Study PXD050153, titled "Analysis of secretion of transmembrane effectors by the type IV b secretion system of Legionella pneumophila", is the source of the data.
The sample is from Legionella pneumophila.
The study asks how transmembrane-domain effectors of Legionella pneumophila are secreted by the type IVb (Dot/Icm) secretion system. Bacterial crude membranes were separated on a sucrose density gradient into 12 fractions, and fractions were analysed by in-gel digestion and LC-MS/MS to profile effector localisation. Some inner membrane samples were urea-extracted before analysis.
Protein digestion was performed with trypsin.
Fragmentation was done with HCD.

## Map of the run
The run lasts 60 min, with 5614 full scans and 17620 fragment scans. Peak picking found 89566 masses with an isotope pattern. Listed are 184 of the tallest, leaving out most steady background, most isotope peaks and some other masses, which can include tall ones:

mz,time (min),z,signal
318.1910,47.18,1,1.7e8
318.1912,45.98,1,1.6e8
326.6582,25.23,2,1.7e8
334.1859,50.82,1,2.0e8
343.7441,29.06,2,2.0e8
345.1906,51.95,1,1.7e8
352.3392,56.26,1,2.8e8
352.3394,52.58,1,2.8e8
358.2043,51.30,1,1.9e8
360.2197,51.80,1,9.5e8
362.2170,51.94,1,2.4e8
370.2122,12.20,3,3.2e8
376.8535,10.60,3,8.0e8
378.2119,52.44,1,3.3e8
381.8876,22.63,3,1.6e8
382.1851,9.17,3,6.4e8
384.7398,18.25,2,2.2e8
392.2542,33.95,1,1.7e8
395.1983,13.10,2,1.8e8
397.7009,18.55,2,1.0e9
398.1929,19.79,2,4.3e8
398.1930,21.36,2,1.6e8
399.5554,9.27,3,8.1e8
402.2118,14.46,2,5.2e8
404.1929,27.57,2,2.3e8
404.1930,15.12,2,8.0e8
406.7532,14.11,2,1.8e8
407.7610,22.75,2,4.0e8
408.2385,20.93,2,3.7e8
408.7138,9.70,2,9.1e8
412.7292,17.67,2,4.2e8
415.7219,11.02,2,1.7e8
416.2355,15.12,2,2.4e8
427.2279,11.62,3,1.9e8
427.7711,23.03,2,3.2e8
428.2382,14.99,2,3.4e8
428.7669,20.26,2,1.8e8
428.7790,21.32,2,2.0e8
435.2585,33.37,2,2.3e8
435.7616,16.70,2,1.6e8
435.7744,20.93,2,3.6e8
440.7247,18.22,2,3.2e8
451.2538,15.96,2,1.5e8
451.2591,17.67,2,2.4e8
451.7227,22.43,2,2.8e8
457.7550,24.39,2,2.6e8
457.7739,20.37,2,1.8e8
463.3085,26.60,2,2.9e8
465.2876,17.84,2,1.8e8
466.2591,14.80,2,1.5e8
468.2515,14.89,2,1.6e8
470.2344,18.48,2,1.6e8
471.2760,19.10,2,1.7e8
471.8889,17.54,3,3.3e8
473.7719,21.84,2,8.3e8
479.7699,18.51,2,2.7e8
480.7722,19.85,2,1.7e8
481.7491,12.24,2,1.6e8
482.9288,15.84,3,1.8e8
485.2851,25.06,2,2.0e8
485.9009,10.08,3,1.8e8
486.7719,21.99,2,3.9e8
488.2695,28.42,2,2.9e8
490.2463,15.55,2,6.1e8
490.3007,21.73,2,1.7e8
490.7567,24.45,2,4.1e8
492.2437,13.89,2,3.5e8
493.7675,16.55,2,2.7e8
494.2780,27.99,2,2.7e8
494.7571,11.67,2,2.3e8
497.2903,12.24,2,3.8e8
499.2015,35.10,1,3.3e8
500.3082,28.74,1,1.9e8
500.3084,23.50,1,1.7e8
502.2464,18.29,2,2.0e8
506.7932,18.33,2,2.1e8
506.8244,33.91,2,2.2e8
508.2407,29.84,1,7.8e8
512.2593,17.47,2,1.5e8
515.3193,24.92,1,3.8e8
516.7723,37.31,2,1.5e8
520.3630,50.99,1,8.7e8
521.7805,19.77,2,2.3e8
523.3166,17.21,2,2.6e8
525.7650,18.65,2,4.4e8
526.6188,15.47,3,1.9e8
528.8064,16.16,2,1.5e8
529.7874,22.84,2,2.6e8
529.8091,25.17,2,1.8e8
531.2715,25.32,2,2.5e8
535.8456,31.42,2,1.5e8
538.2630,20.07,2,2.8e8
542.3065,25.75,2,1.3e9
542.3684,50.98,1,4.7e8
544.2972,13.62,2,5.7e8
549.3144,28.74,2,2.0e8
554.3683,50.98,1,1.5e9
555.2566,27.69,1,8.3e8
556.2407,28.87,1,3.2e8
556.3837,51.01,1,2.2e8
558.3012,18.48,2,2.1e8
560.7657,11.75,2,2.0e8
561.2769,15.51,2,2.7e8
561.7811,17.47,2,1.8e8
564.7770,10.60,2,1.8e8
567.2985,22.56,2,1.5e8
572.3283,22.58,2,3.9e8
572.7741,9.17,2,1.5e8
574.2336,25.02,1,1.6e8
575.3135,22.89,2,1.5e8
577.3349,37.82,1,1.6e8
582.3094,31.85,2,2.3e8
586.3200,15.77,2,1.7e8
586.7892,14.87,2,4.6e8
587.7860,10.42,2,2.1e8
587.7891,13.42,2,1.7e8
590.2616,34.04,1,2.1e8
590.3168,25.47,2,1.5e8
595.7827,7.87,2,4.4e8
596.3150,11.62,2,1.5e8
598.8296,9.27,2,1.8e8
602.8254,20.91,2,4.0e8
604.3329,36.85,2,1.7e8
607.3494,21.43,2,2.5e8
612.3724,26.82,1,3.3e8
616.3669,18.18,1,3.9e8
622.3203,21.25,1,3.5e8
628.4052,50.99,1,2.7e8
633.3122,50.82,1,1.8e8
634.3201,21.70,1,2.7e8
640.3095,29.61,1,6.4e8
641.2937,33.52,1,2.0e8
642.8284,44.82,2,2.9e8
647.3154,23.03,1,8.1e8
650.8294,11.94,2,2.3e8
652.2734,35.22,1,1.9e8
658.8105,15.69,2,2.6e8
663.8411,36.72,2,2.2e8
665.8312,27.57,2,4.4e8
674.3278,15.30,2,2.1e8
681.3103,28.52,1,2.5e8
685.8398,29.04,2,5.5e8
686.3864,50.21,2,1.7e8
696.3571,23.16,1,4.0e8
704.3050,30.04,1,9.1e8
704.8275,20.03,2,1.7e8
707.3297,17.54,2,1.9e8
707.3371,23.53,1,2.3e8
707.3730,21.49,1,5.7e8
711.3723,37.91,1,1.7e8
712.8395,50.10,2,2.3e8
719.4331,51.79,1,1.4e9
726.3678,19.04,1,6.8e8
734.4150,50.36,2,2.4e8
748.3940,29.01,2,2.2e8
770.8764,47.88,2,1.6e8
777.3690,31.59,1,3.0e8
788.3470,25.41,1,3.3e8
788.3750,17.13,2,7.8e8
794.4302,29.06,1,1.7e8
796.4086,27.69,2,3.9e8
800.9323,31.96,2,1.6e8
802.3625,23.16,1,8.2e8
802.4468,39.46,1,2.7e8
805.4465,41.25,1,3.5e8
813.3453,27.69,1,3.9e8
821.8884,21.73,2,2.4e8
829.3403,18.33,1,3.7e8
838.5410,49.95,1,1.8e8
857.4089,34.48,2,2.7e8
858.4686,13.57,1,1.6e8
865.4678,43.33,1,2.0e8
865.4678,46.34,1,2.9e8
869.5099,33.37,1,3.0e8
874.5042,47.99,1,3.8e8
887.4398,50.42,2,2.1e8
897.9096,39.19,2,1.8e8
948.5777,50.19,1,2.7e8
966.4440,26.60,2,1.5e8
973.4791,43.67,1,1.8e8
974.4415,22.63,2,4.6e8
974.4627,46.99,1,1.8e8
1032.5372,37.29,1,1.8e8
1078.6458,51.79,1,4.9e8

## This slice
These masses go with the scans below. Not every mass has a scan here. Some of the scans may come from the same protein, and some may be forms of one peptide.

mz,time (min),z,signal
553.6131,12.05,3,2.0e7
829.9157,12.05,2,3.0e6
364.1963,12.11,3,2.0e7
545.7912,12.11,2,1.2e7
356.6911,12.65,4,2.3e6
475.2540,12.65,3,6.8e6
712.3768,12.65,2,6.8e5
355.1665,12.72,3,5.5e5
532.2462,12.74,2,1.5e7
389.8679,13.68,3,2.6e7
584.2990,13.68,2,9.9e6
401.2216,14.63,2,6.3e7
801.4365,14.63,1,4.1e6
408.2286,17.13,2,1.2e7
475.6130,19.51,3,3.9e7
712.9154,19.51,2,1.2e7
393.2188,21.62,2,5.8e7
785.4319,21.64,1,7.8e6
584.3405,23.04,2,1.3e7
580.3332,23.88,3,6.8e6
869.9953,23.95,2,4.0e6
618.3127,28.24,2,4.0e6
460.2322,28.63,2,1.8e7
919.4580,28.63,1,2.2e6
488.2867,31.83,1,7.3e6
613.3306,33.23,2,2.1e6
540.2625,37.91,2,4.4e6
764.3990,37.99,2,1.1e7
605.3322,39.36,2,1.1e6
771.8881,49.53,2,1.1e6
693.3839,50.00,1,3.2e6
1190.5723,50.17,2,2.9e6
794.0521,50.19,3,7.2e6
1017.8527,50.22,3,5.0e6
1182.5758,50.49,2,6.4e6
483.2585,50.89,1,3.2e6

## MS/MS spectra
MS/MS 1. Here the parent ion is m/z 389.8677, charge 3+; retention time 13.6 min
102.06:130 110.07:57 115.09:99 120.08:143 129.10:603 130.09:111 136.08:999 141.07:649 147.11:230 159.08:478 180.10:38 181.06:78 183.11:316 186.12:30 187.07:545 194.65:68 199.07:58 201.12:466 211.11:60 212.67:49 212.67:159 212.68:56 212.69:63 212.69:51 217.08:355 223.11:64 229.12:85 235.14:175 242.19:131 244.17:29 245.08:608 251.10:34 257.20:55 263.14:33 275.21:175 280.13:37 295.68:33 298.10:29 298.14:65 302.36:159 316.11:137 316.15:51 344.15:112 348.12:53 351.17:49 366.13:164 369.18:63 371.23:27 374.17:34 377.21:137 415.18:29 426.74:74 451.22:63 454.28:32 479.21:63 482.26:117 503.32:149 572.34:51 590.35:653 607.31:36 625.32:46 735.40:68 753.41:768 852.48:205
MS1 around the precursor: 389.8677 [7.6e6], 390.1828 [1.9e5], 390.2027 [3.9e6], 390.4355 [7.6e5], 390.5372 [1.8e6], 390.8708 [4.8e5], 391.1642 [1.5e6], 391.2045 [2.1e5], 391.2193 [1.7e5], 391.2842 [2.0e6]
Assignments: 147.11 [y1] | 275.21 [y2] | 194.65 [y3++] | 503.32 [y4] | 590.35 [y5] | 295.68 [y5++] | 753.41 [y6] | 377.21 [y6++] | 852.48 [y7] | 426.74 [y7++] | 187.07 [b2] | 316.11 [b3] | 415.18 [b4] | 129.10 [y1-H2O] | 130.09 [y1-NH3] | 257.20 [y2-H2O] | 572.34 [y5-H2O] | 735.40 [y6-H2O] | 482.26 [y8-H2O++] | 298.10 [b3-H2O] | 159.08 [a2] | 201.12 [internal EV-CO] | 211.11 [internal EV-H2O] | 217.08 [internal DE-CO] | 223.11 [internal YS-CO] | 229.12 [internal EV] | 235.14 [internal VY-CO] | 242.19 [internal LK] | 245.08 [internal DE] | 251.10 [internal YS] | 263.14 [internal VY] | 298.14 [internal SDL-H2O] | 316.15 [internal SDL] | 344.15 [internal DEV] | 348.12 [internal YSD-H2O] | 366.13 [internal YSD] | 479.21 [internal EVYS] | 102.06 [imm. E] | 136.08 [imm. Y]
Best hit: ADEVYSDLKK [0.99]

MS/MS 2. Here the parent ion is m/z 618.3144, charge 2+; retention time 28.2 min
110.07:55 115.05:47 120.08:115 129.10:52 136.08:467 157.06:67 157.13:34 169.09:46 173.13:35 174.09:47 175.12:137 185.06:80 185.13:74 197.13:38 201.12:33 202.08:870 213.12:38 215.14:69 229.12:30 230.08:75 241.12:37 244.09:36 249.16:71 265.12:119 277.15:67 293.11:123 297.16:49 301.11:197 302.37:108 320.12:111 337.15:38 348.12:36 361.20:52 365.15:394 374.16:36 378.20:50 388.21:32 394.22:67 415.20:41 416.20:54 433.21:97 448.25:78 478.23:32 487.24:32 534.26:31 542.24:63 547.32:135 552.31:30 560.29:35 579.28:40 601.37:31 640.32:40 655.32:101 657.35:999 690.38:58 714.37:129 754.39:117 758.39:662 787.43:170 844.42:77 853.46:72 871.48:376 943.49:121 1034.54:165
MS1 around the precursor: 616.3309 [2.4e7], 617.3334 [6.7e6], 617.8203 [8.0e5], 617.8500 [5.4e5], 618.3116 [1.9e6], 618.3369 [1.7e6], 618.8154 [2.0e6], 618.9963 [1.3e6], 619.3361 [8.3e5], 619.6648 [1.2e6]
Assignments: 175.12 [y1] | 361.20 [y2] | 560.29 [y4] | 657.35 [y5] | 758.39 [y6] | 871.48 [y7] | 1034.54 [y8] | 202.08 [b2] | 365.15 [b3] | 478.23 [b4] | 579.28 [b5] | 640.32 [y5-NH3] | 853.46 [y7-H2O] | 185.06 [b2-NH3] | 348.12 [b3-NH3] | 174.09 [a2] | 337.15 [a3] | 197.13 [internal LT-H2O] | 215.14 [internal LT] | 249.16 [internal YL-CO] | 277.15 [internal YL] | 297.16 [internal PAQ] | 378.20 [internal YLT] | 136.08 [imm. Y]
Best hit: SNYLTPAQWR [0.99]

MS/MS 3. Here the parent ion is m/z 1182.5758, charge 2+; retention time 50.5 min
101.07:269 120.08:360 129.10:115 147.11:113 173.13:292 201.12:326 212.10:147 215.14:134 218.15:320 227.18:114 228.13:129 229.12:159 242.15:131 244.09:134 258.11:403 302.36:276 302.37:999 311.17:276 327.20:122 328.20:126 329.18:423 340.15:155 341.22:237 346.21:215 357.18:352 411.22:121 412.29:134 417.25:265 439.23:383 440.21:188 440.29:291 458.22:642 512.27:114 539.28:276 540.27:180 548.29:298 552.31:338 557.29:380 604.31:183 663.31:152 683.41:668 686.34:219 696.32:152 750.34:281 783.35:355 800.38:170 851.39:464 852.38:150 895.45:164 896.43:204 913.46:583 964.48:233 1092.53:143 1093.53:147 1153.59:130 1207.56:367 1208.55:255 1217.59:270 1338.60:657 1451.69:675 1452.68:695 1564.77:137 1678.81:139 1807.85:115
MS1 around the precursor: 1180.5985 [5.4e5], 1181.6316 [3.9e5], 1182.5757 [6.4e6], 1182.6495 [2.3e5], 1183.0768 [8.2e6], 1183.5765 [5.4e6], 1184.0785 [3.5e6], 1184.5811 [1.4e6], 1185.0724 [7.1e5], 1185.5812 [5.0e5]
Assignments: 147.11 [y1] | 218.15 [y2] | 346.21 [y3] | 417.25 [y4] | 548.29 [y5] | 663.31 [y6] | 750.34 [y7] | 851.39 [y8] | 964.48 [y9] | 1092.53 [y10] | 1207.56 [y11] | 1338.60 [y12] | 1451.69 [y13] | 1564.77 [y14] | 1678.81 [y15] | 1807.85 [y16] | 201.12 [b2] | 329.18 [b3] | 458.22 [b4] | 557.29 [b5] | 686.34 [b6] | 800.38 [b7] | 913.46 [b8] | 129.10 [y1-H2O] | 328.20 [y3-H2O] | 311.17 [b3-H2O] | 440.21 [b4-H2O] | 539.28 [b5-H2O] | 540.27 [b5-NH3] | 783.35 [b7-NH3] | 895.45 [b8-H2O] | 896.43 [b8-NH3] | 173.13 [a2] | 215.14 [internal LT] | 227.18 [internal II] | 228.13 [internal NI] | 229.12 [internal EV] | 242.15 [internal LQ] | 244.09 [internal EN] | 258.11 [internal QE] | 341.22 [internal NII] | 357.18 [internal QEV] | 101.07 [imm. Q] | 1093.53 [y10 13C] | 1452.68 [y13 13C]
Best hit: SLQEVENIIMDQLTSDMAQAK [0.99]

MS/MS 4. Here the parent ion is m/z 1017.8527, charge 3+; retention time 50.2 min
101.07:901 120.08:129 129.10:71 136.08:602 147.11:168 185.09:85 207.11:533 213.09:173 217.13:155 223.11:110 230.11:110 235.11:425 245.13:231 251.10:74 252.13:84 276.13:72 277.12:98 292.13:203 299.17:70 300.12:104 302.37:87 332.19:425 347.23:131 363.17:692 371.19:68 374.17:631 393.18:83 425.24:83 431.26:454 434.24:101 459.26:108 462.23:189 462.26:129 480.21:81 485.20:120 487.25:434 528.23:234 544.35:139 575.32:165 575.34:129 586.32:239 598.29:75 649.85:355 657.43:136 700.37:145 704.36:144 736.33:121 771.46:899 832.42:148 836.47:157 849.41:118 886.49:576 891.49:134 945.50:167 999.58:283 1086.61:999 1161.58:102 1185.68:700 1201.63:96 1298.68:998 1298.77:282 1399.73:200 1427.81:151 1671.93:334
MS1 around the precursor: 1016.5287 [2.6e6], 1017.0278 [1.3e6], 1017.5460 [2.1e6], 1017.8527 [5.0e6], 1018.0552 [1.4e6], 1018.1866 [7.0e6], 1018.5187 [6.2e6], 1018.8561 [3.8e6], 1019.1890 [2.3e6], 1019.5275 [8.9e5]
Assignments: 147.11 [y1] | 347.23 [y3] | 462.26 [y4] | 575.34 [y5] | 771.46 [y7] | 886.49 [y8] | 999.58 [y9] | 1086.61 [y10] | 1201.63 [y11] | 1298.68 [y12] | 649.85 [y12++] | 1399.73 [y13] | 700.37 [y13++] | 235.11 [b2] | 363.17 [b3] | 462.23 [b4] | 575.32 [b5] | 704.36 [b6] | 832.42 [b7] | 945.50 [b8] | 1161.58 [b10] | 129.10 [y1-H2O] | 207.11 [a2] | 434.24 [a4] | 185.09 [internal PD-CO] | 213.09 [internal PD] | 223.11 [internal SY-CO] | 230.11 [internal QT] | 251.10 [internal SY] | 292.13 [internal YQ] | 299.17 [internal AQV] | 300.12 [internal PDS] | 371.19 [internal LEQ] | 393.18 [internal YQT] | 425.24 [internal LDPV] | 480.21 [internal SYQT] | 528.23 [internal PDSLD] | 101.07 [imm. Q] | 136.08 [imm. Y]
Best hit: YAQVLEQLTDLSYQTPDSLDPVLDSLK [0.99]

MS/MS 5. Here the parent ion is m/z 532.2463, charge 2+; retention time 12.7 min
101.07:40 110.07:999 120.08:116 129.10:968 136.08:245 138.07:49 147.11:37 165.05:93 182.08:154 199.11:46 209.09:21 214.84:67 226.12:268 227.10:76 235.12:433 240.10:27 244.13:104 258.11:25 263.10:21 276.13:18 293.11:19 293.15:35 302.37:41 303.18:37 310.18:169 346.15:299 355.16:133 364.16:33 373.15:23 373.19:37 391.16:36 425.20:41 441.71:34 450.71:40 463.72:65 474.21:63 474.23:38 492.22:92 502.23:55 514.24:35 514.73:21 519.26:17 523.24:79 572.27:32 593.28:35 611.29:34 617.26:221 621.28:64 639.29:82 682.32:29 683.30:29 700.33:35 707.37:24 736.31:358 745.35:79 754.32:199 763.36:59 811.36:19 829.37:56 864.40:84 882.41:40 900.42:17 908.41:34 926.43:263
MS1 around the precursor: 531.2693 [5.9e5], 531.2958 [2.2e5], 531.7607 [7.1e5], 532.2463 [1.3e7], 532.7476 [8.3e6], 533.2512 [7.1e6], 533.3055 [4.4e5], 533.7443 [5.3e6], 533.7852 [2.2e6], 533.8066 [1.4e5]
Assignments: 182.08 [y1] | 310.18 [y2] | 425.20 [y3] | 572.27 [y4] | 700.33 [y5] | 829.37 [y6] | 926.43 [y7] | 463.72 [y7++] | 235.12 [b2] | 364.16 [b3] | 492.22 [b4] | 639.29 [b5] | 754.32 [b6] | 882.41 [b7] | 441.71 [b7++] | 293.15 [y2-NH3] | 682.32 [y5-H2O] | 683.30 [y5-NH3] | 811.36 [y6-H2O] | 908.41 [y7-H2O] | 346.15 [b3-H2O] | 474.21 [b4-H2O] | 621.28 [b5-H2O] | 736.31 [b6-H2O] | 864.40 [b7-H2O] | 611.29 [a5] | 523.24 [parent-H2O++] | 199.11 [internal PE-CO] | 209.09 [internal PE-H2O] | 227.10 [internal PE] | 240.10 [internal EQ-H2O] | 244.13 [internal DK] | 258.11 [internal EQ] | 263.10 [internal FD] | 276.13 [internal QF] | 355.16 [internal PEQ] | 391.16 [internal QFD] | 502.23 [internal PEQF] | 519.26 [internal QFDK] | 617.26 [internal PEQFD] | 745.35 [internal PEQFDK] | 101.07 [imm. Q] | 110.07 [imm. H] | 120.08 [imm. F] | 136.08 [imm. Y]
Best hit: HPEQFDKY [0.99]

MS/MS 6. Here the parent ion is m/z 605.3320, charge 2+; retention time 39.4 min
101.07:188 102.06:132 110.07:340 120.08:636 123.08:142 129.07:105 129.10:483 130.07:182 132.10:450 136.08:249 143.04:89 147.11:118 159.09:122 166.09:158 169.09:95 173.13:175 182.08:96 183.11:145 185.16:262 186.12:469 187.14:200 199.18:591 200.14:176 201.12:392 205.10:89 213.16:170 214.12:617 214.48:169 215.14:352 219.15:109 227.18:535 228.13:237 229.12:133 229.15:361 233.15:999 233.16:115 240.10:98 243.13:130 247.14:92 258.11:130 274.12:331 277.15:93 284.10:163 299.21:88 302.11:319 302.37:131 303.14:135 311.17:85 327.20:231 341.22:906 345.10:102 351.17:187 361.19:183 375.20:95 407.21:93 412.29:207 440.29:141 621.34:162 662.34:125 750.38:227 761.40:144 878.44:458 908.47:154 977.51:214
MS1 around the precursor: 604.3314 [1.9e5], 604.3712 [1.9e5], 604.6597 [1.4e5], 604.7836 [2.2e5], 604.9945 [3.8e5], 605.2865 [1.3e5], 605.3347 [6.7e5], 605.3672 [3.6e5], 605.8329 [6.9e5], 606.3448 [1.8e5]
Assignments: 132.10 [y1] | 233.15 [y2] | 407.21 [b3] | 621.34 [b5] | 311.17 [b5++] | 750.38 [b6] | 878.44 [b7] | 977.51 [b8] | 215.14 [y2-H2O] | 101.07 [imm. Q] | 102.06 [imm. E] | 120.08 [imm. F]
Best hit: KFMTLEQVTL [0.99]

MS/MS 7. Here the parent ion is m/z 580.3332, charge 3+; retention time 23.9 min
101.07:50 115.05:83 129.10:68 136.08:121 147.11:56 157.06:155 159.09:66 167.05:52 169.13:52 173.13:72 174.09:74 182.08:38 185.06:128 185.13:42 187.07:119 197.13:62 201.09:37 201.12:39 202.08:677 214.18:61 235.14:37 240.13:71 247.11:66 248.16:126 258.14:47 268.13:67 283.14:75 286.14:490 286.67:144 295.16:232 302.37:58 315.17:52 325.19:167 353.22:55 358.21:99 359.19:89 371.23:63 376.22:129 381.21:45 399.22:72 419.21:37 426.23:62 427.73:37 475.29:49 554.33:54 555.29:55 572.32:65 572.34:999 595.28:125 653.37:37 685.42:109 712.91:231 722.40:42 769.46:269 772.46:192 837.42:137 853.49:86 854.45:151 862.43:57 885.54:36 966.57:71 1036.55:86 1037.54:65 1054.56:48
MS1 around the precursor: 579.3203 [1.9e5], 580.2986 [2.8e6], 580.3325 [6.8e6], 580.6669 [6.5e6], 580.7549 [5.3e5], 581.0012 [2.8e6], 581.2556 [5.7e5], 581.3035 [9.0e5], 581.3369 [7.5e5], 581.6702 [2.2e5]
Assignments: 147.11 [y1] | 248.16 [y2] | 376.22 [y3] | 475.29 [y4] | 572.34 [y5] | 286.67 [y5++] | 685.42 [y6] | 772.46 [y7] | 885.54 [y8] | 712.91 [y13++] | 769.46 [y14++] | 202.08 [b2] | 315.17 [b3] | 572.32 [b5] | 854.45 [b8] | 427.73 [b8++] | 1054.56 [b10] | 129.10 [y1-H2O] | 358.21 [y3-H2O] | 359.19 [y3-NH3] | 554.33 [y5-H2O] | 185.06 [b2-NH3] | 555.29 [b5-NH3] | 837.42 [b8-NH3] | 419.21 [b8-NH3++] | 1036.55 [b10-H2O] | 1037.54 [b10-NH3] | 174.09 [a2] | 169.13 [internal PV-CO] | 173.13 [internal IS-CO] | 197.13 [internal PV] | 201.12 [internal IS] | 283.14 [internal PGQ] | 325.19 [internal PVQ] | 426.23 [internal PVQT] | 101.07 [imm. Q]
Best hit: SNLTRPGQISIPVQTK [0.99]

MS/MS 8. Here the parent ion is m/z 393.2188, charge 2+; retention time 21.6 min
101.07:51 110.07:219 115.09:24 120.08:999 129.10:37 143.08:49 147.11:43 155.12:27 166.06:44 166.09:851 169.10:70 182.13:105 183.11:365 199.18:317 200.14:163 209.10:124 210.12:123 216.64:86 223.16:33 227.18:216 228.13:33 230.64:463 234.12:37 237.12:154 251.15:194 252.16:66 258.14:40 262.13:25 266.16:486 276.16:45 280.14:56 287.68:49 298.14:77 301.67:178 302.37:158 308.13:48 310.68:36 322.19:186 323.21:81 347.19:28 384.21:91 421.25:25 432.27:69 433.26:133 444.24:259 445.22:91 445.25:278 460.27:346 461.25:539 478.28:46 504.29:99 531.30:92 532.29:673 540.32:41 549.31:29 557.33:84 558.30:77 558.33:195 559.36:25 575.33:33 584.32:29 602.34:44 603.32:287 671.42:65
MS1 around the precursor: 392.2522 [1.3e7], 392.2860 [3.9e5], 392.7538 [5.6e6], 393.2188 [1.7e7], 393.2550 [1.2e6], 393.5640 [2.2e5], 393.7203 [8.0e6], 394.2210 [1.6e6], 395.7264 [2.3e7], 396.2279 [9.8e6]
Assignments: 166.09 [y1] | 237.12 [y2] | 445.22 [y4] | 558.30 [y5] | 228.13 [b2] | 478.28 [b4] | 549.31 [b5] | 310.68 [b6++] | 210.12 [b2-H2O] | 323.21 [b3-H2O] | 460.27 [b4-H2O] | 461.25 [b4-NH3] | 230.64 [b4-H2O++] | 531.30 [b5-H2O] | 532.29 [b5-NH3] | 266.16 [b5-H2O++] | 602.34 [b6-H2O] | 603.32 [b6-NH3] | 301.67 [b6-H2O++] | 101.07 [a1] | 200.14 [a2] | 384.21 [parent-H2O++] | 115.09 [internal AA-CO] | 143.08 [internal AA] | 209.10 [internal HA] | 223.16 [internal IH-CO] | 251.15 [internal IH] | 280.14 [internal HAA] | 322.19 [internal IHA] | 421.25 [internal VIHA] | 110.07 [imm. H] | 120.08 [imm. F]
Best hit: QVIHAAF [0.95]

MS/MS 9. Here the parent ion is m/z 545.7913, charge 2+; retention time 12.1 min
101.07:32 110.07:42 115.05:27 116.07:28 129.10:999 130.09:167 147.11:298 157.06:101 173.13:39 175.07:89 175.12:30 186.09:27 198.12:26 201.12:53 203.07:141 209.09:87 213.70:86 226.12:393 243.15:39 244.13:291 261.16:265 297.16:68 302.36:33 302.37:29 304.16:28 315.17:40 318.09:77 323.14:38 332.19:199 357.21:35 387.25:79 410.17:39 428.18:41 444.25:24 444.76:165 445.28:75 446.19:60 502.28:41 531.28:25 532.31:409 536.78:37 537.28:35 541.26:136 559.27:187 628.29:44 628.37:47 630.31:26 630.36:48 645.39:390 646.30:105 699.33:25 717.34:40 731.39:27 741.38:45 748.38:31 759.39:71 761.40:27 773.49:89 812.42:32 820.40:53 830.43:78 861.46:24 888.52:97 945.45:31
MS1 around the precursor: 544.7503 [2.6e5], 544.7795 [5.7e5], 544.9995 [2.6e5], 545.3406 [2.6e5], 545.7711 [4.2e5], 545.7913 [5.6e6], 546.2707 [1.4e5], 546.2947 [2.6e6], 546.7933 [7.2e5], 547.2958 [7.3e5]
Assignments: 147.11 [y1] | 261.16 [y2] | 332.19 [y3] | 445.28 [y4] | 532.31 [y5] | 645.39 [y6] | 773.49 [y7] | 387.25 [y7++] | 888.52 [y8] | 444.76 [y8++] | 502.28 [y9++] | 203.07 [b2] | 318.09 [b3] | 446.19 [b4] | 559.27 [b5] | 646.30 [b6] | 759.39 [b7] | 830.43 [b8] | 129.10 [y1-H2O] | 130.09 [y1-NH3] | 243.15 [y2-H2O] | 244.13 [y2-NH3] | 315.17 [y3-NH3] | 628.37 [y6-NH3] | 428.18 [b4-H2O] | 541.26 [b5-H2O] | 628.29 [b6-H2O] | 741.38 [b7-H2O] | 812.42 [b8-H2O] | 175.07 [a2] | 531.28 [a5] | 731.39 [a7] | 536.78 [parent-H2O++] | 537.28 [parent-NH3++] | 173.13 [internal LS-CO] | 186.09 [internal AN] | 201.12 [internal LS] | 357.21 [internal DKL] | 444.25 [internal DKLS]
Best hit: SDDKLSIANK [0.99]

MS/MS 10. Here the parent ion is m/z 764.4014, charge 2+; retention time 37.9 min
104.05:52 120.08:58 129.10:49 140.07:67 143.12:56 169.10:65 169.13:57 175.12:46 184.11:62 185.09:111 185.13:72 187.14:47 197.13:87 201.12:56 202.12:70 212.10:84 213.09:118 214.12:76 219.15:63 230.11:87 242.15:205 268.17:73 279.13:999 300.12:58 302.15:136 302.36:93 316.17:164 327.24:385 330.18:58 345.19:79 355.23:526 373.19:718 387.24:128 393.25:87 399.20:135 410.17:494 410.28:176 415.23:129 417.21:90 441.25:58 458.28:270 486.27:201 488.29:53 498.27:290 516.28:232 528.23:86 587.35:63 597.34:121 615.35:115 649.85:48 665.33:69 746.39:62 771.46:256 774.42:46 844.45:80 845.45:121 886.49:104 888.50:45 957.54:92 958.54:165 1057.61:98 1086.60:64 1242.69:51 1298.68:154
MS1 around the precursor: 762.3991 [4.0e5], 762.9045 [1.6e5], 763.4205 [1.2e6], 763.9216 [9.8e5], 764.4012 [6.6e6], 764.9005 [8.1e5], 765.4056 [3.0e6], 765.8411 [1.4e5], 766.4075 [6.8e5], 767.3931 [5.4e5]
Compared with scan 4, this peptide measures about 1523.75 Da lighter. The peaks in common include that scan's y7, y8, y10, y12 and y12++.
Assignments: 771.46 [y7] | 886.49 [y8] | 1086.60 [y10] | 1298.68 [y12] | 649.85 [y12++] | 230.11 [b2] | 129.10 [y1-H2O] | 212.10 [b2-H2O] | 213.09 [b2-NH3] | 202.12 [a2]
Best hit: QTPDSLDPVLDSLK [0.65]

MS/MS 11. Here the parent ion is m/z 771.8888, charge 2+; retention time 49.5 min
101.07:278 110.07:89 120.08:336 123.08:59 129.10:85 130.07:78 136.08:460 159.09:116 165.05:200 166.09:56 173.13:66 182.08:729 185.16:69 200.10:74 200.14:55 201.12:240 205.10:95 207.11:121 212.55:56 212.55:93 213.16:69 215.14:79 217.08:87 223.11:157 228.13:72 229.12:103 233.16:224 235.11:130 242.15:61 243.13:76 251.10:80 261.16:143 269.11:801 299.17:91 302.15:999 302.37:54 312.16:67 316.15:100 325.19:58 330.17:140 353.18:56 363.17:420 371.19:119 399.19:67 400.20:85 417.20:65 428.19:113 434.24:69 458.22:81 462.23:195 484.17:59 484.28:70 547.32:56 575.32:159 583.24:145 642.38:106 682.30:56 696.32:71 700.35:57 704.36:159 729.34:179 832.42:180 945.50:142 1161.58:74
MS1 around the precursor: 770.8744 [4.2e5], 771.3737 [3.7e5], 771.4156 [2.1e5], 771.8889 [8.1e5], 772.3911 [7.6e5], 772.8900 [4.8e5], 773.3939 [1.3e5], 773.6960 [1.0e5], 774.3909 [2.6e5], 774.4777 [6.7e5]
Compared with scan 4, this peptide measures about 1508.77 Da lighter. The peaks in common include scan 4's b2, b3, b4, b5, b6, b7, b8 and b10.
Assignments: 182.08 [y1] | 269.11 [y2] | 235.11 [b2] | 363.17 [b3] | 462.23 [b4] | 575.32 [b5] | 704.36 [b6] | 832.42 [b7] | 945.50 [b8] | 1161.58 [b10] | 251.10 [y2-H2O] | 207.11 [a2] | 434.24 [a4] | 547.32 [a5] | 299.17 [internal AQV] | 312.16 [internal LTD-H2O] | 316.15 [internal DLS] | 330.17 [internal LTD] | 353.18 [internal LEQ-H2O] | 371.19 [internal LEQ] | 417.20 [internal TDLS] | 458.22 [internal QLTD] | 484.28 [internal LEQL] | 101.07 [imm. Q] | 136.08 [imm. Y]
Best hit: YAQVLEQLTDLSY [0.99]

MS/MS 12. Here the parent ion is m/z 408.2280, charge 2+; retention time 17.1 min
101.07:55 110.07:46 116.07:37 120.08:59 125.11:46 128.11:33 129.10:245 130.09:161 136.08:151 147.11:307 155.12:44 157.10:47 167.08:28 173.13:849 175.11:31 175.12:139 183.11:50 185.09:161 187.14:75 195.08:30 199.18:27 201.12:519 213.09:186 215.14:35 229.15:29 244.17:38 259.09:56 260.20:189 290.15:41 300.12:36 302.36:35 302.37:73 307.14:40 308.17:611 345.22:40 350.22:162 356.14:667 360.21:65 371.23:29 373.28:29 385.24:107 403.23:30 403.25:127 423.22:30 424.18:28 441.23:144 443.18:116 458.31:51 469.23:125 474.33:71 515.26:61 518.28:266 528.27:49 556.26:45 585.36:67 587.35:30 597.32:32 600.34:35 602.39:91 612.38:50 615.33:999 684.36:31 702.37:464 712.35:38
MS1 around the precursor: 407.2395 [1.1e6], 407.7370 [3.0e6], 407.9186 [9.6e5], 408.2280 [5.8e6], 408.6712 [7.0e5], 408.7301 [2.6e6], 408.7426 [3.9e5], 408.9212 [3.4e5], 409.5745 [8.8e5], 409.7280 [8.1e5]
Assignments: 147.11 [y1] | 260.20 [y2] | 403.25 [y3] | 518.28 [y4] | 615.33 [y5] | 308.17 [y5++] | 702.37 [y6] | 201.12 [b2] | 556.26 [b5] | 129.10 [y1-H2O] | 130.09 [y1-NH3] | 385.24 [y3-H2O] | 597.32 [y5-H2O] | 684.36 [y6-H2O] | 183.11 [b2-H2O] | 173.13 [a2] | 528.27 [a5] | 157.10 [internal SP-CO] | 167.08 [internal SP-H2O] | 185.09 [internal SP] | 213.09 [internal PD] | 259.09 [internal DE(+14.02)] | 300.12 [internal SPD] | 356.14 [internal PDE(+14.02)] | 443.18 [internal SPDE(+14.02)] | 469.23 [internal PDE(+14.02)I]
Best hit: ISPDE(+14.02)IK [0.60]; or ISPEEIK [0.25]

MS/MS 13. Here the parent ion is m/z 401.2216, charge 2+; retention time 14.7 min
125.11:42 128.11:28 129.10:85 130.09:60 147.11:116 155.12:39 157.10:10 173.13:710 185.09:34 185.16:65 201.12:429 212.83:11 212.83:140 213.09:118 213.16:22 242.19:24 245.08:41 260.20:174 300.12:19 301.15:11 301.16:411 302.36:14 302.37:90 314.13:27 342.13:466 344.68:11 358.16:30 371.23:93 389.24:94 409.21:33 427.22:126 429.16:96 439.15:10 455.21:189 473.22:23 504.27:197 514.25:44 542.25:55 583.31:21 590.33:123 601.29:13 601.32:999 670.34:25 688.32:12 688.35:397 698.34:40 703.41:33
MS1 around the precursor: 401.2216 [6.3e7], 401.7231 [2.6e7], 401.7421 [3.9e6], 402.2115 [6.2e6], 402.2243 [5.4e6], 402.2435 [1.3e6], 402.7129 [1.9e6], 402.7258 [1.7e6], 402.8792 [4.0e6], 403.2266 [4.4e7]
Assignments: 147.11 [y1] | 260.20 [y2] | 389.24 [y3] | 504.27 [y4] | 601.32 [y5] | 301.16 [y5++] | 688.35 [y6] | 344.68 [y6++] | 201.12 [b2] | 542.25 [b5] | 129.10 [y1-H2O] | 130.09 [y1-NH3] | 242.19 [y2-H2O] | 371.23 [y3-H2O] | 583.31 [y5-H2O] | 670.34 [y6-H2O] | 173.13 [a2] | 514.25 [a5] | 157.10 [internal SP-CO] | 185.09 [internal SP] | 213.09 [internal PD] | 245.08 [internal DE] | 300.12 [internal SPD] | 342.13 [internal PDE] | 358.16 [internal DEI] | 429.16 [internal SPDE] | 455.21 [internal PDEI]
Best hit: ISPDEIK [0.98]

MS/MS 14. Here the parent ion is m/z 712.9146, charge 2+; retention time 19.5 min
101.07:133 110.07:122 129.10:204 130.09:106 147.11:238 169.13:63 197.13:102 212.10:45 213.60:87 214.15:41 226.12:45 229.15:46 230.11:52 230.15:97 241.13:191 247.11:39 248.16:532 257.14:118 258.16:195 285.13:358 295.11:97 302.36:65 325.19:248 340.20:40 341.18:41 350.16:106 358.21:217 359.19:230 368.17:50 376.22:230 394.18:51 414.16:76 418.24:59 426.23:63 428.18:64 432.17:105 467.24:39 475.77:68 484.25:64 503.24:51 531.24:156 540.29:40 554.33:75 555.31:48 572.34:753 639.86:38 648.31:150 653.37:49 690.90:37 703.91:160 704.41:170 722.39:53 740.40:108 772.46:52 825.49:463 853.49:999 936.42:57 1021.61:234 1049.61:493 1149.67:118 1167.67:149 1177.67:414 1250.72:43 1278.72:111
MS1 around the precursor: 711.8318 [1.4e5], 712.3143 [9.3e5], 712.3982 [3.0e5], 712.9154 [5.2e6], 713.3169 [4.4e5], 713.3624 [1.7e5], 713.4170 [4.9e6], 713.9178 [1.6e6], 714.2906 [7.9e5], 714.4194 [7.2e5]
Relative to scan 7, the neutral mass is about 314.16 Da lighter. Recurring here: that scan's y1, y2, y3, y5 and y7. Moved by the same mass: scan 7's b5 to 258.16 (b2 here), b8 to 540.29 (b5 here), b10 to 740.40 (b7 here).
Assignments: 147.11 [y1] | 248.16 [y2] | 376.22 [y3] | 572.34 [y5] | 772.46 [y7] | 1167.67 [y11] | 258.16 [b2] | 540.29 [b5] | 653.37 [b6] | 740.40 [b7] | 853.49 [b8] | 475.77 [b9++] | 1049.61 [b10] | 1177.67 [b11] | 1278.72 [b12] | 639.86 [b12++] | 129.10 [y1-H2O] | 130.09 [y1-NH3] | 230.15 [y2-H2O] | 358.21 [y3-H2O] | 359.19 [y3-NH3] | 554.33 [y5-H2O] | 555.31 [y5-NH3] | 1149.67 [y11-H2O] | 241.13 [b2-NH3] | 722.39 [b7-H2O] | 418.24 [b8-H2O++] | 825.49 [a8] | 1021.61 [a10] | 1250.72 [a12] | 703.91 [parent-H2O++] | 704.41 [parent-NH3++] | 169.13 [internal PV-CO] | 197.13 [internal PV] | 212.10 [internal QT-H2O] | 230.11 [internal QT] | 325.19 [internal PVQ] | 426.23 [internal PVQT] | 101.07 [imm. Q]
Best hit: TRPGQISIPVQTK [0.99]

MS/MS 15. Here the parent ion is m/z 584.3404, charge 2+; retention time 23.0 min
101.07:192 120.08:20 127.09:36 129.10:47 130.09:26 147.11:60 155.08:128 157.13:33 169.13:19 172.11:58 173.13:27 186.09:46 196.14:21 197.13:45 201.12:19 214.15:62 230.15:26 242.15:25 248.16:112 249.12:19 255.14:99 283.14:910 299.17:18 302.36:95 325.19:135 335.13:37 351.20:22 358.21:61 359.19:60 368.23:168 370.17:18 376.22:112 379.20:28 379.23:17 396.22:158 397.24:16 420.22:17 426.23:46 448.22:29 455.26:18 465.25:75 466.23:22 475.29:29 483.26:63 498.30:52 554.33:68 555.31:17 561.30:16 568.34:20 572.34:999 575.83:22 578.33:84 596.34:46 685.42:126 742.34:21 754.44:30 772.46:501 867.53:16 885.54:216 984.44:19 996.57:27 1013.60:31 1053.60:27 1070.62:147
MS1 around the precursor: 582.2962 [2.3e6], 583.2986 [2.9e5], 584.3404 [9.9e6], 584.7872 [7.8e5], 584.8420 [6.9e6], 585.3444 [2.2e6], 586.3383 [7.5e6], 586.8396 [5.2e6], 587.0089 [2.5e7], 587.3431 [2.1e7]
Against scan 14, this peptide measures about 257.15 Da lighter. Recurring here: that scan's y1, y2, y3, y5 and y7. Shifted by that mass: that scan's b5 to 283.14 (b3 here), b6 to 396.22 (b4 here), b7 to 483.26 (b5 here), b8 to 596.34 (b6 here).
Assignments: 147.11 [y1] | 248.16 [y2] | 376.22 [y3] | 475.29 [y4] | 572.34 [y5] | 685.42 [y6] | 772.46 [y7] | 885.54 [y8] | 1013.60 [y9] | 1070.62 [y10] | 155.08 [b2] | 283.14 [b3] | 396.22 [b4] | 483.26 [b5] | 596.34 [b6] | 129.10 [y1-H2O] | 130.09 [y1-NH3] | 230.15 [y2-H2O] | 358.21 [y3-H2O] | 359.19 [y3-NH3] | 554.33 [y5-H2O] | 555.31 [y5-NH3] | 754.44 [y7-H2O] | 867.53 [y8-H2O] | 996.57 [y9-NH3] | 498.30 [y9-H2O++] | 1053.60 [y10-NH3] | 379.20 [b4-NH3] | 465.25 [b5-H2O] | 466.23 [b5-NH3] | 578.33 [b6-H2O] | 127.09 [a2] | 255.14 [a3] | 368.23 [a4] | 455.26 [a5] | 568.34 [a6] | 575.83 [parent-NH3++] | 169.13 [internal PV-CO] | 173.13 [internal IS-CO] | 186.09 [internal GQ] | 197.13 [internal PV] | 201.12 [internal IS] | 214.15 [internal QI-CO] | 242.15 [internal QI] | 299.17 [internal GQI] | 325.19 [internal PVQ] | 397.24 [internal SIPV] | 426.23 [internal PVQT] | 101.07 [imm. Q]
Best hit: PGQISIPVQTK [0.99]

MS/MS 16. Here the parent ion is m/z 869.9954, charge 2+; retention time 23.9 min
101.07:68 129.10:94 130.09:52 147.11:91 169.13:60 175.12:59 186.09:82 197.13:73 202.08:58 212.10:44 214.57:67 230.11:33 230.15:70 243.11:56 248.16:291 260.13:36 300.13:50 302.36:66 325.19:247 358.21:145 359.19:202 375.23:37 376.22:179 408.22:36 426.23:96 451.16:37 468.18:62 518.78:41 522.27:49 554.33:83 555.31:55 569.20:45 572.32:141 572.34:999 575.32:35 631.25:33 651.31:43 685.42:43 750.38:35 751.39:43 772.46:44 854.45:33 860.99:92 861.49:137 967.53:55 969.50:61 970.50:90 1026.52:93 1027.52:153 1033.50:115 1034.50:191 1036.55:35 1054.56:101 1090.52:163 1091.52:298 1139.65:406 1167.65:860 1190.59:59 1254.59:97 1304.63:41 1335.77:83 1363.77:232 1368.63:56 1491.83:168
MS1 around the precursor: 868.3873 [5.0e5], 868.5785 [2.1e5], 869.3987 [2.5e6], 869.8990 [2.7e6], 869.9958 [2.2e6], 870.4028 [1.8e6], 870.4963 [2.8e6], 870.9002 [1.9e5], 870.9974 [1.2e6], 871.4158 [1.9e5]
The same neutral mass as scan 7, in a different charge state and at about the same time. Recurring here: that scan's b8, b10, y1, y2, y3, y5, y6 and y7.
Assignments: 147.11 [y1] | 248.16 [y2] | 376.22 [y3] | 572.34 [y5] | 685.42 [y6] | 772.46 [y7] | 202.08 [b2] | 572.32 [b5] | 854.45 [b8] | 967.53 [b9] | 1054.56 [b10] | 1167.65 [b11] | 1363.77 [b13] | 1491.83 [b14] | 129.10 [y1-H2O] | 130.09 [y1-NH3] | 230.15 [y2-H2O] | 358.21 [y3-H2O] | 359.19 [y3-NH3] | 554.33 [y5-H2O] | 555.31 [y5-NH3] | 1036.55 [b10-H2O] | 518.78 [b10-H2O++] | 575.32 [b11-H2O++] | 1139.65 [a11] | 1335.77 [a13] | 860.99 [parent-H2O++] | 861.49 [parent-NH3++] | 169.13 [internal PV-CO] | 186.09 [internal GQ] | 197.13 [internal PV] | 212.10 [internal QT-H2O] | 230.11 [internal QT] | 325.19 [internal PVQ] | 426.23 [internal PVQT] | 101.07 [imm. Q]
Best hit: SNLTRPGQISIPVQTK [0.99]

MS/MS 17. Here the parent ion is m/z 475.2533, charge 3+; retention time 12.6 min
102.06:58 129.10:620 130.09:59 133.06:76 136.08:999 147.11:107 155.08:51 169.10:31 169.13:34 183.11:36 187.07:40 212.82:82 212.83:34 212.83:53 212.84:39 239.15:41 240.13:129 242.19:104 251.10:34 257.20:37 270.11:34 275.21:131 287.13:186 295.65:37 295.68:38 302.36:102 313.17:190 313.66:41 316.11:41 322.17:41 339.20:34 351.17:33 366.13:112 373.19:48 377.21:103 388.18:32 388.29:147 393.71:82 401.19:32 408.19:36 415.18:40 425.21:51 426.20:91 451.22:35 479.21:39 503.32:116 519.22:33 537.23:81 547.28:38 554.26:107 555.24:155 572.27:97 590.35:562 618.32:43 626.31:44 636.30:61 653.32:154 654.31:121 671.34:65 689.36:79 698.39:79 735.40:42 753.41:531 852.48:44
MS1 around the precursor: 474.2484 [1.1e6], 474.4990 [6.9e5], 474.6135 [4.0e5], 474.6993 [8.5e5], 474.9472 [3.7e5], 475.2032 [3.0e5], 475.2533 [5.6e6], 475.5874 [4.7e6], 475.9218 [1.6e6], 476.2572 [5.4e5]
Compared with scan 1, the neutral mass is about 256.16 Da heavier. The peaks in common include that scan's y1, y2, y4, y5, y5++, y6, y6++ and y7. Shifted by that mass: scan 1's b3 to 572.27 (b5 here), b4 to 671.34 (b6 here).
Assignments: 147.11 [y1] | 275.21 [y2] | 388.29 [y3] | 503.32 [y4] | 590.35 [y5] | 295.68 [y5++] | 753.41 [y6] | 377.21 [y6++] | 852.48 [y7] | 572.27 [b5] | 671.34 [b6] | 129.10 [y1-H2O] | 130.09 [y1-NH3] | 257.20 [y2-H2O] | 735.40 [y6-H2O] | 239.15 [b2-H2O] | 240.13 [b2-NH3] | 425.21 [b4-H2O] | 426.20 [b4-NH3] | 554.26 [b5-H2O] | 555.24 [b5-NH3] | 653.32 [b6-H2O] | 654.31 [b6-NH3] | 187.07 [internal AD] | 242.19 [internal LK] | 251.10 [internal YS] | 316.11 [internal ADE] | 366.13 [internal YSD] | 415.18 [internal ADEV] | 479.21 [internal EVYS] | 102.06 [imm. E] | 136.08 [imm. Y]
Best hit: QKADEVYSDLKK [0.99]

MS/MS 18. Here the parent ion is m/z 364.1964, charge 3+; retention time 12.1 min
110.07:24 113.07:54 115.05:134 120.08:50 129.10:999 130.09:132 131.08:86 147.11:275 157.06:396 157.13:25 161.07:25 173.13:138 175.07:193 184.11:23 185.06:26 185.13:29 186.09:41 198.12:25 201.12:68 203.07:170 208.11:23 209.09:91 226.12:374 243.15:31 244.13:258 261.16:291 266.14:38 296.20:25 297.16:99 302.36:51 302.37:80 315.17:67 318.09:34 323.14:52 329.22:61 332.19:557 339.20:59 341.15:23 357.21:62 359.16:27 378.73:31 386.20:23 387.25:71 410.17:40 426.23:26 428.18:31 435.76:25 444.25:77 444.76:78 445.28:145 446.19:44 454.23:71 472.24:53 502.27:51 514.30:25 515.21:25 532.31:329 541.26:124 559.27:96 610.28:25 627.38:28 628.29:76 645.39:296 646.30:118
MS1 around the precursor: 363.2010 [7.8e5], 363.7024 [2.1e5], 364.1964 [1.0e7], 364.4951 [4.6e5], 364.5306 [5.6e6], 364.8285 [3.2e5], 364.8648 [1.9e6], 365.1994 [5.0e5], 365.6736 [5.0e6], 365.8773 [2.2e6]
Same neutral mass as scan 9, at another charge and at about the same time. Recurring here: that scan's y2, y3, y4, y5, y6, y7++, y8++ and y9++.
Assignments: 147.11 [y1] | 261.16 [y2] | 131.08 [y2++] | 332.19 [y3] | 445.28 [y4] | 532.31 [y5] | 645.39 [y6] | 387.25 [y7++] | 444.76 [y8++] | 502.27 [y9++] | 203.07 [b2] | 318.09 [b3] | 446.19 [b4] | 559.27 [b5] | 646.30 [b6] | 129.10 [y1-H2O] | 130.09 [y1-NH3] | 243.15 [y2-H2O] | 244.13 [y2-NH3] | 315.17 [y3-NH3] | 514.30 [y5-H2O] | 627.38 [y6-H2O] | 378.73 [y7-NH3++] | 435.76 [y8-H2O++] | 185.06 [b2-H2O] | 428.18 [b4-H2O] | 541.26 [b5-H2O] | 628.29 [b6-H2O] | 175.07 [a2] | 157.13 [internal IA-CO] | 173.13 [internal LS-CO] | 185.13 [internal IA] | 186.09 [internal AN] | 201.12 [internal LS] | 329.22 [internal KLS] | 357.21 [internal DKL] | 359.16 [internal DDK] | 386.20 [internal SIAN] | 444.25 [internal DKLS] | 472.24 [internal DDKL]
Best hit: SDDKLSIANK [0.99]

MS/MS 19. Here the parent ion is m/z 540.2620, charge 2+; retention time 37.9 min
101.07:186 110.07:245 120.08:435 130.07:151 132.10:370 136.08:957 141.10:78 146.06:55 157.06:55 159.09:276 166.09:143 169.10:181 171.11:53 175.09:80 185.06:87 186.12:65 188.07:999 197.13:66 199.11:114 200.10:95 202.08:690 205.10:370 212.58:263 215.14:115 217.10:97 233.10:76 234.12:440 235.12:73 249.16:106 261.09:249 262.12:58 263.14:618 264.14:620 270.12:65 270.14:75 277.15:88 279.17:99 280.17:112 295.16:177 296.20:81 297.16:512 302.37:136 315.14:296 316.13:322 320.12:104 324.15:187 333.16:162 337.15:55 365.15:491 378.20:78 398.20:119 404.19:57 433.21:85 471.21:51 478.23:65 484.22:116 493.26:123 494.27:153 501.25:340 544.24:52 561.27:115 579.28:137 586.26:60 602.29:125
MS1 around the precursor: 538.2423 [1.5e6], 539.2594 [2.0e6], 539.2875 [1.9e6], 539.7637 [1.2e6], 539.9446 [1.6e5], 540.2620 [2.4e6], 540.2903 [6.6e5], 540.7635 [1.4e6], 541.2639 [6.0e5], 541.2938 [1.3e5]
Relative to scan 2, this peptide measures about 156.10 Da lighter. The peaks in common include that scan's b2, b3, b4 and b5. Shifted by that mass: that scan's y2 to 205.10 (y1 here), y4 to 404.19 (y3 here), y5 to 501.25 (y4 here), y6 to 602.29 (y5 here).
Assignments: 205.10 [y1] | 333.16 [y2] | 404.19 [y3] | 501.25 [y4] | 602.29 [y5] | 202.08 [b2] | 365.15 [b3] | 478.23 [b4] | 579.28 [b5] | 315.14 [y2-H2O] | 316.13 [y2-NH3] | 484.22 [y4-NH3] | 185.06 [b2-NH3] | 561.27 [b5-H2O] | 337.15 [a3] | 270.14 [internal TPA] | 297.16 [internal PAQ] | 378.20 [internal YLT] | 398.20 [internal TPAQ] | 101.07 [imm. Q] | 136.08 [imm. Y] | 159.09 [imm. W]
Best hit: SNYLTPAQW [0.99]

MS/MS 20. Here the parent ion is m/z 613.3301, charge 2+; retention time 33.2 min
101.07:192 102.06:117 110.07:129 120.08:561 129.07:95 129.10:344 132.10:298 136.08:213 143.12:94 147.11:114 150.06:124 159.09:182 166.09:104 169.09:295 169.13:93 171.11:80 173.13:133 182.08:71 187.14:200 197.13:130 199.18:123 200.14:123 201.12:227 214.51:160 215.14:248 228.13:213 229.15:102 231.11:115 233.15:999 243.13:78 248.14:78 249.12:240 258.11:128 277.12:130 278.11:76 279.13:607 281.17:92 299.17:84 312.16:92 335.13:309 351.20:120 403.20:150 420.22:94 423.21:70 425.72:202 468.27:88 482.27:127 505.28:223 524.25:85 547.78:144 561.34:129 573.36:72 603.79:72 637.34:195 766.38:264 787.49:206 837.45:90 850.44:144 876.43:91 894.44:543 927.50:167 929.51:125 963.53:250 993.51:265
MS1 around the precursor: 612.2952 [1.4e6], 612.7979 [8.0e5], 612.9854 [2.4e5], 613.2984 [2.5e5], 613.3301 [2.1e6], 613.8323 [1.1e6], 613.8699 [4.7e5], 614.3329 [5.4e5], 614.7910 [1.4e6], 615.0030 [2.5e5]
Compared with scan 6, this peptide measures about 16.00 Da heavier. Shared peaks include scan 6's y1 and y2. Shifted by that mass: scan 6's b3 to 423.21, b5 to 637.34, b6 to 766.38, b7 to 894.44, b8 to 993.51.
Assignments: 132.10 [y1] | 233.15 [y2] | 423.21 [b3] | 524.25 [b4] | 637.34 [b5] | 766.38 [b6] | 894.44 [b7] | 993.51 [b8] | 547.78 [b9++] | 215.14 [y2-H2O] | 876.43 [b7-H2O] | 929.51 [b8-CH4SO] | 101.07 [imm. Q] | 102.06 [imm. E] | 120.08 [imm. F]
Best hit: KFM(+15.99)TLEQVTL [0.99]

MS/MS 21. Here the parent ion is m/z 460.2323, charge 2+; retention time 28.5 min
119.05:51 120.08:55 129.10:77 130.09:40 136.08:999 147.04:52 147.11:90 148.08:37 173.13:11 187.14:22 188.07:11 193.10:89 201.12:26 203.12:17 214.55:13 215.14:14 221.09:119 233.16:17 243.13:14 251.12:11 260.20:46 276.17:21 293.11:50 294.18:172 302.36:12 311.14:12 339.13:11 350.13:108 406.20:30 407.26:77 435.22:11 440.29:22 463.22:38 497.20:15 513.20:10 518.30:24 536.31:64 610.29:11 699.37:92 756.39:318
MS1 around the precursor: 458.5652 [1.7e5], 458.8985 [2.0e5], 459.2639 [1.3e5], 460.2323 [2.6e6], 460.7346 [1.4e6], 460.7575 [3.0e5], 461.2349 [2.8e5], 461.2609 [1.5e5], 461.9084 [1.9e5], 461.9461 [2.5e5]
Assignments: 147.11 [y1] | 294.18 [y2] | 407.26 [y3] | 536.31 [y4] | 699.37 [y5] | 756.39 [y6] | 221.09 [b2] | 513.20 [b4] | 129.10 [y1-H2O] | 130.09 [y1-NH3] | 276.17 [y2-H2O] | 518.30 [y4-H2O] | 193.10 [a2] | 215.14 [internal EI-CO] | 243.13 [internal EI] | 293.11 [internal YE] | 350.13 [internal GYE] | 406.20 [internal YEI] | 463.22 [internal GYEI] | 120.08 [imm. F] | 136.08 [imm. Y]
Best hit: YGYEIFK [0.99]

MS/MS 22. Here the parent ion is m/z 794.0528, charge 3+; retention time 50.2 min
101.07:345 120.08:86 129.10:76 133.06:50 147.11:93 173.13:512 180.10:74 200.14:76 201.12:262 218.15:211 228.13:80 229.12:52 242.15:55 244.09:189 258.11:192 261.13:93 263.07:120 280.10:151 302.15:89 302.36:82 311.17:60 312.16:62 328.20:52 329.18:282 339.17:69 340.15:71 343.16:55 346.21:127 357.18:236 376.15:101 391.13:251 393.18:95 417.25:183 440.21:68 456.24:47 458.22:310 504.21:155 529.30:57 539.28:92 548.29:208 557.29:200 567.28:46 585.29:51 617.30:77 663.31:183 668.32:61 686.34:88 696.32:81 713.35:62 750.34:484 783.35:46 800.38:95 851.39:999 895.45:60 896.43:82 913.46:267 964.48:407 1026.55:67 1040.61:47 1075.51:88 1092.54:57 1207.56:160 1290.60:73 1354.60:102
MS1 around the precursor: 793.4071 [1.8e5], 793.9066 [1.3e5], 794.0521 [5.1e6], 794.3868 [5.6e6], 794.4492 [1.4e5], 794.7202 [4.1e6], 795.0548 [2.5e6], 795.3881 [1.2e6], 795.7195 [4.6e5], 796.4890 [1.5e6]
Against scan 3, this peptide measures about 16.00 Da heavier. Recurring here: scan 3's y4, y5, y6, y7, y8, y9, y10 and y11. Moved by the same mass: that scan's y12 to 1354.60.
Assignments: 147.11 [y1] | 218.15 [y2] | 346.21 [y3] | 417.25 [y4] | 548.29 [y5] | 663.31 [y6] | 750.34 [y7] | 851.39 [y8] | 964.48 [y9] | 1092.54 [y10] | 1207.56 [y11] | 1354.60 [y12] | 201.12 [b2] | 329.18 [b3] | 458.22 [b4] | 557.29 [b5] | 686.34 [b6] | 800.38 [b7] | 913.46 [b8] | 1026.55 [b9] | 129.10 [y1-H2O] | 200.14 [y2-H2O] | 328.20 [y3-H2O] | 1075.51 [y10-NH3] | 1290.60 [y12-CH4SO] | 311.17 [b3-H2O] | 312.16 [b3-NH3] | 440.21 [b4-H2O] | 539.28 [b5-H2O] | 668.32 [b6-H2O] | 783.35 [b7-NH3] | 895.45 [b8-H2O] | 896.43 [b8-NH3] | 173.13 [a2] | 529.30 [a5] | 228.13 [internal NI] | 229.12 [internal EV] | 242.15 [internal LQ] | 244.09 [internal EN] | 258.11 [internal QE] | 261.13 [internal IM(+15.99)] | 263.07 [internal M(+15.99)D] | 339.17 [internal QEV-H2O] | 343.16 [internal VEN] | 357.18 [internal QEV] | 376.15 [internal IM(+15.99)D] | 391.13 [internal M(+15.99)DQ] | 456.24 [internal VENI] | 504.21 [internal IM(+15.99)DQ] | 101.07 [imm. Q]
Best hit: SLQEVENIIM(+15.99)DQLTSDMAQAK [0.99]

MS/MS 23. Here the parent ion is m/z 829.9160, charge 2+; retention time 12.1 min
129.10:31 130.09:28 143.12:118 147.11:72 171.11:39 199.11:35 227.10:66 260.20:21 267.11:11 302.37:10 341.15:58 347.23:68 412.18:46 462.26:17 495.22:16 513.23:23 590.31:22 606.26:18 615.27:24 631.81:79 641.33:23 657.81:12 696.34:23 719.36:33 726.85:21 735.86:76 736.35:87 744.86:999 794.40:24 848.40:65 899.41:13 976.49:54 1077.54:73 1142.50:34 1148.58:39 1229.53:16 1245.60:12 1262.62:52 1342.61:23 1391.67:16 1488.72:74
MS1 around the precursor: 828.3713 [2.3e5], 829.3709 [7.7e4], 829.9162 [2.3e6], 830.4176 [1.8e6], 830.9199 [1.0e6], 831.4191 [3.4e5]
Assignments: 147.11 [y1] | 260.20 [y2] | 347.23 [y3] | 462.26 [y4] | 590.31 [y5] | 719.36 [y6] | 848.40 [y7] | 976.49 [y8] | 1077.54 [y9] | 1148.58 [y10] | 1262.62 [y11] | 631.81 [y11++] | 1391.67 [y12] | 696.34 [y12++] | 1488.72 [y13] | 744.86 [y13++] | 794.40 [y14++] | 171.11 [b2] | 129.10 [y1-H2O] | 130.09 [y1-NH3] | 1245.60 [y11-NH3] | 735.86 [y13-H2O++] | 736.35 [y13-NH3++] | 143.12 [a2] | 199.11 [internal PE-CO] | 227.10 [internal PE] | 341.15 [internal PEN] | 412.18 [internal PENA] | 513.23 [internal PENAT] | 641.33 [internal PENATK]
Best hit: AVPENATKEEQDSIK [0.99]

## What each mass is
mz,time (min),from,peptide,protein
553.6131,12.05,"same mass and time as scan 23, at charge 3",AVPENATKEEQDSIK,Periplasmic chaperone PpiD (A0AAN5PJ34)
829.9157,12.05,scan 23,AVPENATKEEQDSIK,Periplasmic chaperone PpiD (A0AAN5PJ34)
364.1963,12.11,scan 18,SDDKLSIANK,Periplasmic chaperone PpiD (A0AAN5PJ34)
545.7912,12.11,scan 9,SDDKLSIANK,Periplasmic chaperone PpiD (A0AAN5PJ34)
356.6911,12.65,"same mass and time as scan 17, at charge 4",QKADEVYSDLKK,Periplasmic chaperone PpiD (A0AAN5PJ34)
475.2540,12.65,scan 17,QKADEVYSDLKK,Periplasmic chaperone PpiD (A0AAN5PJ34)
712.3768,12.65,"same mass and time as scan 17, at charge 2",QKADEVYSDLKK,Periplasmic chaperone PpiD (A0AAN5PJ34)
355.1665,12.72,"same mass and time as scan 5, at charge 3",HPEQFDKY,Periplasmic chaperone PpiD (A0AAN5PJ34)
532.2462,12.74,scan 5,HPEQFDKY,Periplasmic chaperone PpiD (A0AAN5PJ34)
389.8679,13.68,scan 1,ADEVYSDLKK,Periplasmic chaperone PpiD (A0AAN5PJ34)
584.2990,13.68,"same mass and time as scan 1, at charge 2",ADEVYSDLKK,Periplasmic chaperone PpiD (A0AAN5PJ34)
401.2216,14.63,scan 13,ISPDEIK,Periplasmic chaperone PpiD (A0AAN5PJ34)
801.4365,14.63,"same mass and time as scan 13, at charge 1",ISPDEIK,Periplasmic chaperone PpiD (A0AAN5PJ34)
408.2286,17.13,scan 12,ISPDE(+14.02)IK (uncertain),"Periplasmic chaperone PpiD (A0AAN5PJ34), if the peptide is right"
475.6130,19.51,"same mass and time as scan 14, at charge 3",TRPGQISIPVQTK,Periplasmic chaperone PpiD (A0AAN5PJ34)
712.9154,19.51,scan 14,TRPGQISIPVQTK,Periplasmic chaperone PpiD (A0AAN5PJ34)
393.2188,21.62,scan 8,QVIHAAF,Periplasmic chaperone PpiD (A0AAN5PJ34)
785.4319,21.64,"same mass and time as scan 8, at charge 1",QVIHAAF,Periplasmic chaperone PpiD (A0AAN5PJ34)
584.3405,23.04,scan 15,PGQISIPVQTK,Periplasmic chaperone PpiD (A0AAN5PJ34)
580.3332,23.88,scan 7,SNLTRPGQISIPVQTK,Periplasmic chaperone PpiD (A0AAN5PJ34)
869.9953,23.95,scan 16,SNLTRPGQISIPVQTK,Periplasmic chaperone PpiD (A0AAN5PJ34)
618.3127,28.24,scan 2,SNYLTPAQWR,Periplasmic chaperone PpiD (A0AAN5PJ34)
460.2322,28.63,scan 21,YGYEIFK,Periplasmic chaperone PpiD (A0AAN5PJ34)
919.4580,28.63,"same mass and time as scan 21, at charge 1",YGYEIFK,Periplasmic chaperone PpiD (A0AAN5PJ34)
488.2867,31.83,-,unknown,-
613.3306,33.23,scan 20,KFM(+15.99)TLEQVTL,Periplasmic chaperone PpiD (A0AAN5PJ34)
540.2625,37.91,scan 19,SNYLTPAQW,Periplasmic chaperone PpiD (A0AAN5PJ34)
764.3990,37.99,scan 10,QTPDSLDPVLDSLK (uncertain),"Periplasmic chaperone PpiD (A0AAN5PJ34), if the peptide is right"
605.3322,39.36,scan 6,KFMTLEQVTL,Periplasmic chaperone PpiD (A0AAN5PJ34)
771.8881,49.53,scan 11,YAQVLEQLTDLSY,Periplasmic chaperone PpiD (A0AAN5PJ34)
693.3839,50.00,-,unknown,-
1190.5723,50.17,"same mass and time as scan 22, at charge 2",SLQEVENIIM(+15.99)DQLTSDMAQAK,Periplasmic chaperone PpiD (A0AAN5PJ34)
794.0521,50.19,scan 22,SLQEVENIIM(+15.99)DQLTSDMAQAK,Periplasmic chaperone PpiD (A0AAN5PJ34)
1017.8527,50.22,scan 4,YAQVLEQLTDLSYQTPDSLDPVLDSLK,Periplasmic chaperone PpiD (A0AAN5PJ34)
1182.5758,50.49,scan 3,SLQEVENIIMDQLTSDMAQAK,Periplasmic chaperone PpiD (A0AAN5PJ34)
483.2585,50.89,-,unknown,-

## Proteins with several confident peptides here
- Scans 1, 2, 3, 4, 5, 6, 7, 8, 9, 11, 13, 14, 15, 16, 17, 18, 19, 20, 21, 22 and 23: 17 peptides of Periplasmic chaperone PpiD (JBJ86_07665, A0AAN5PJ34). These scans cover residues 217-226, 242-248, 256-265, 272-306, 311-320, 338-360, 371-418 and 441-447 of its 624 residues. Scans 10 and 12 may belong here too.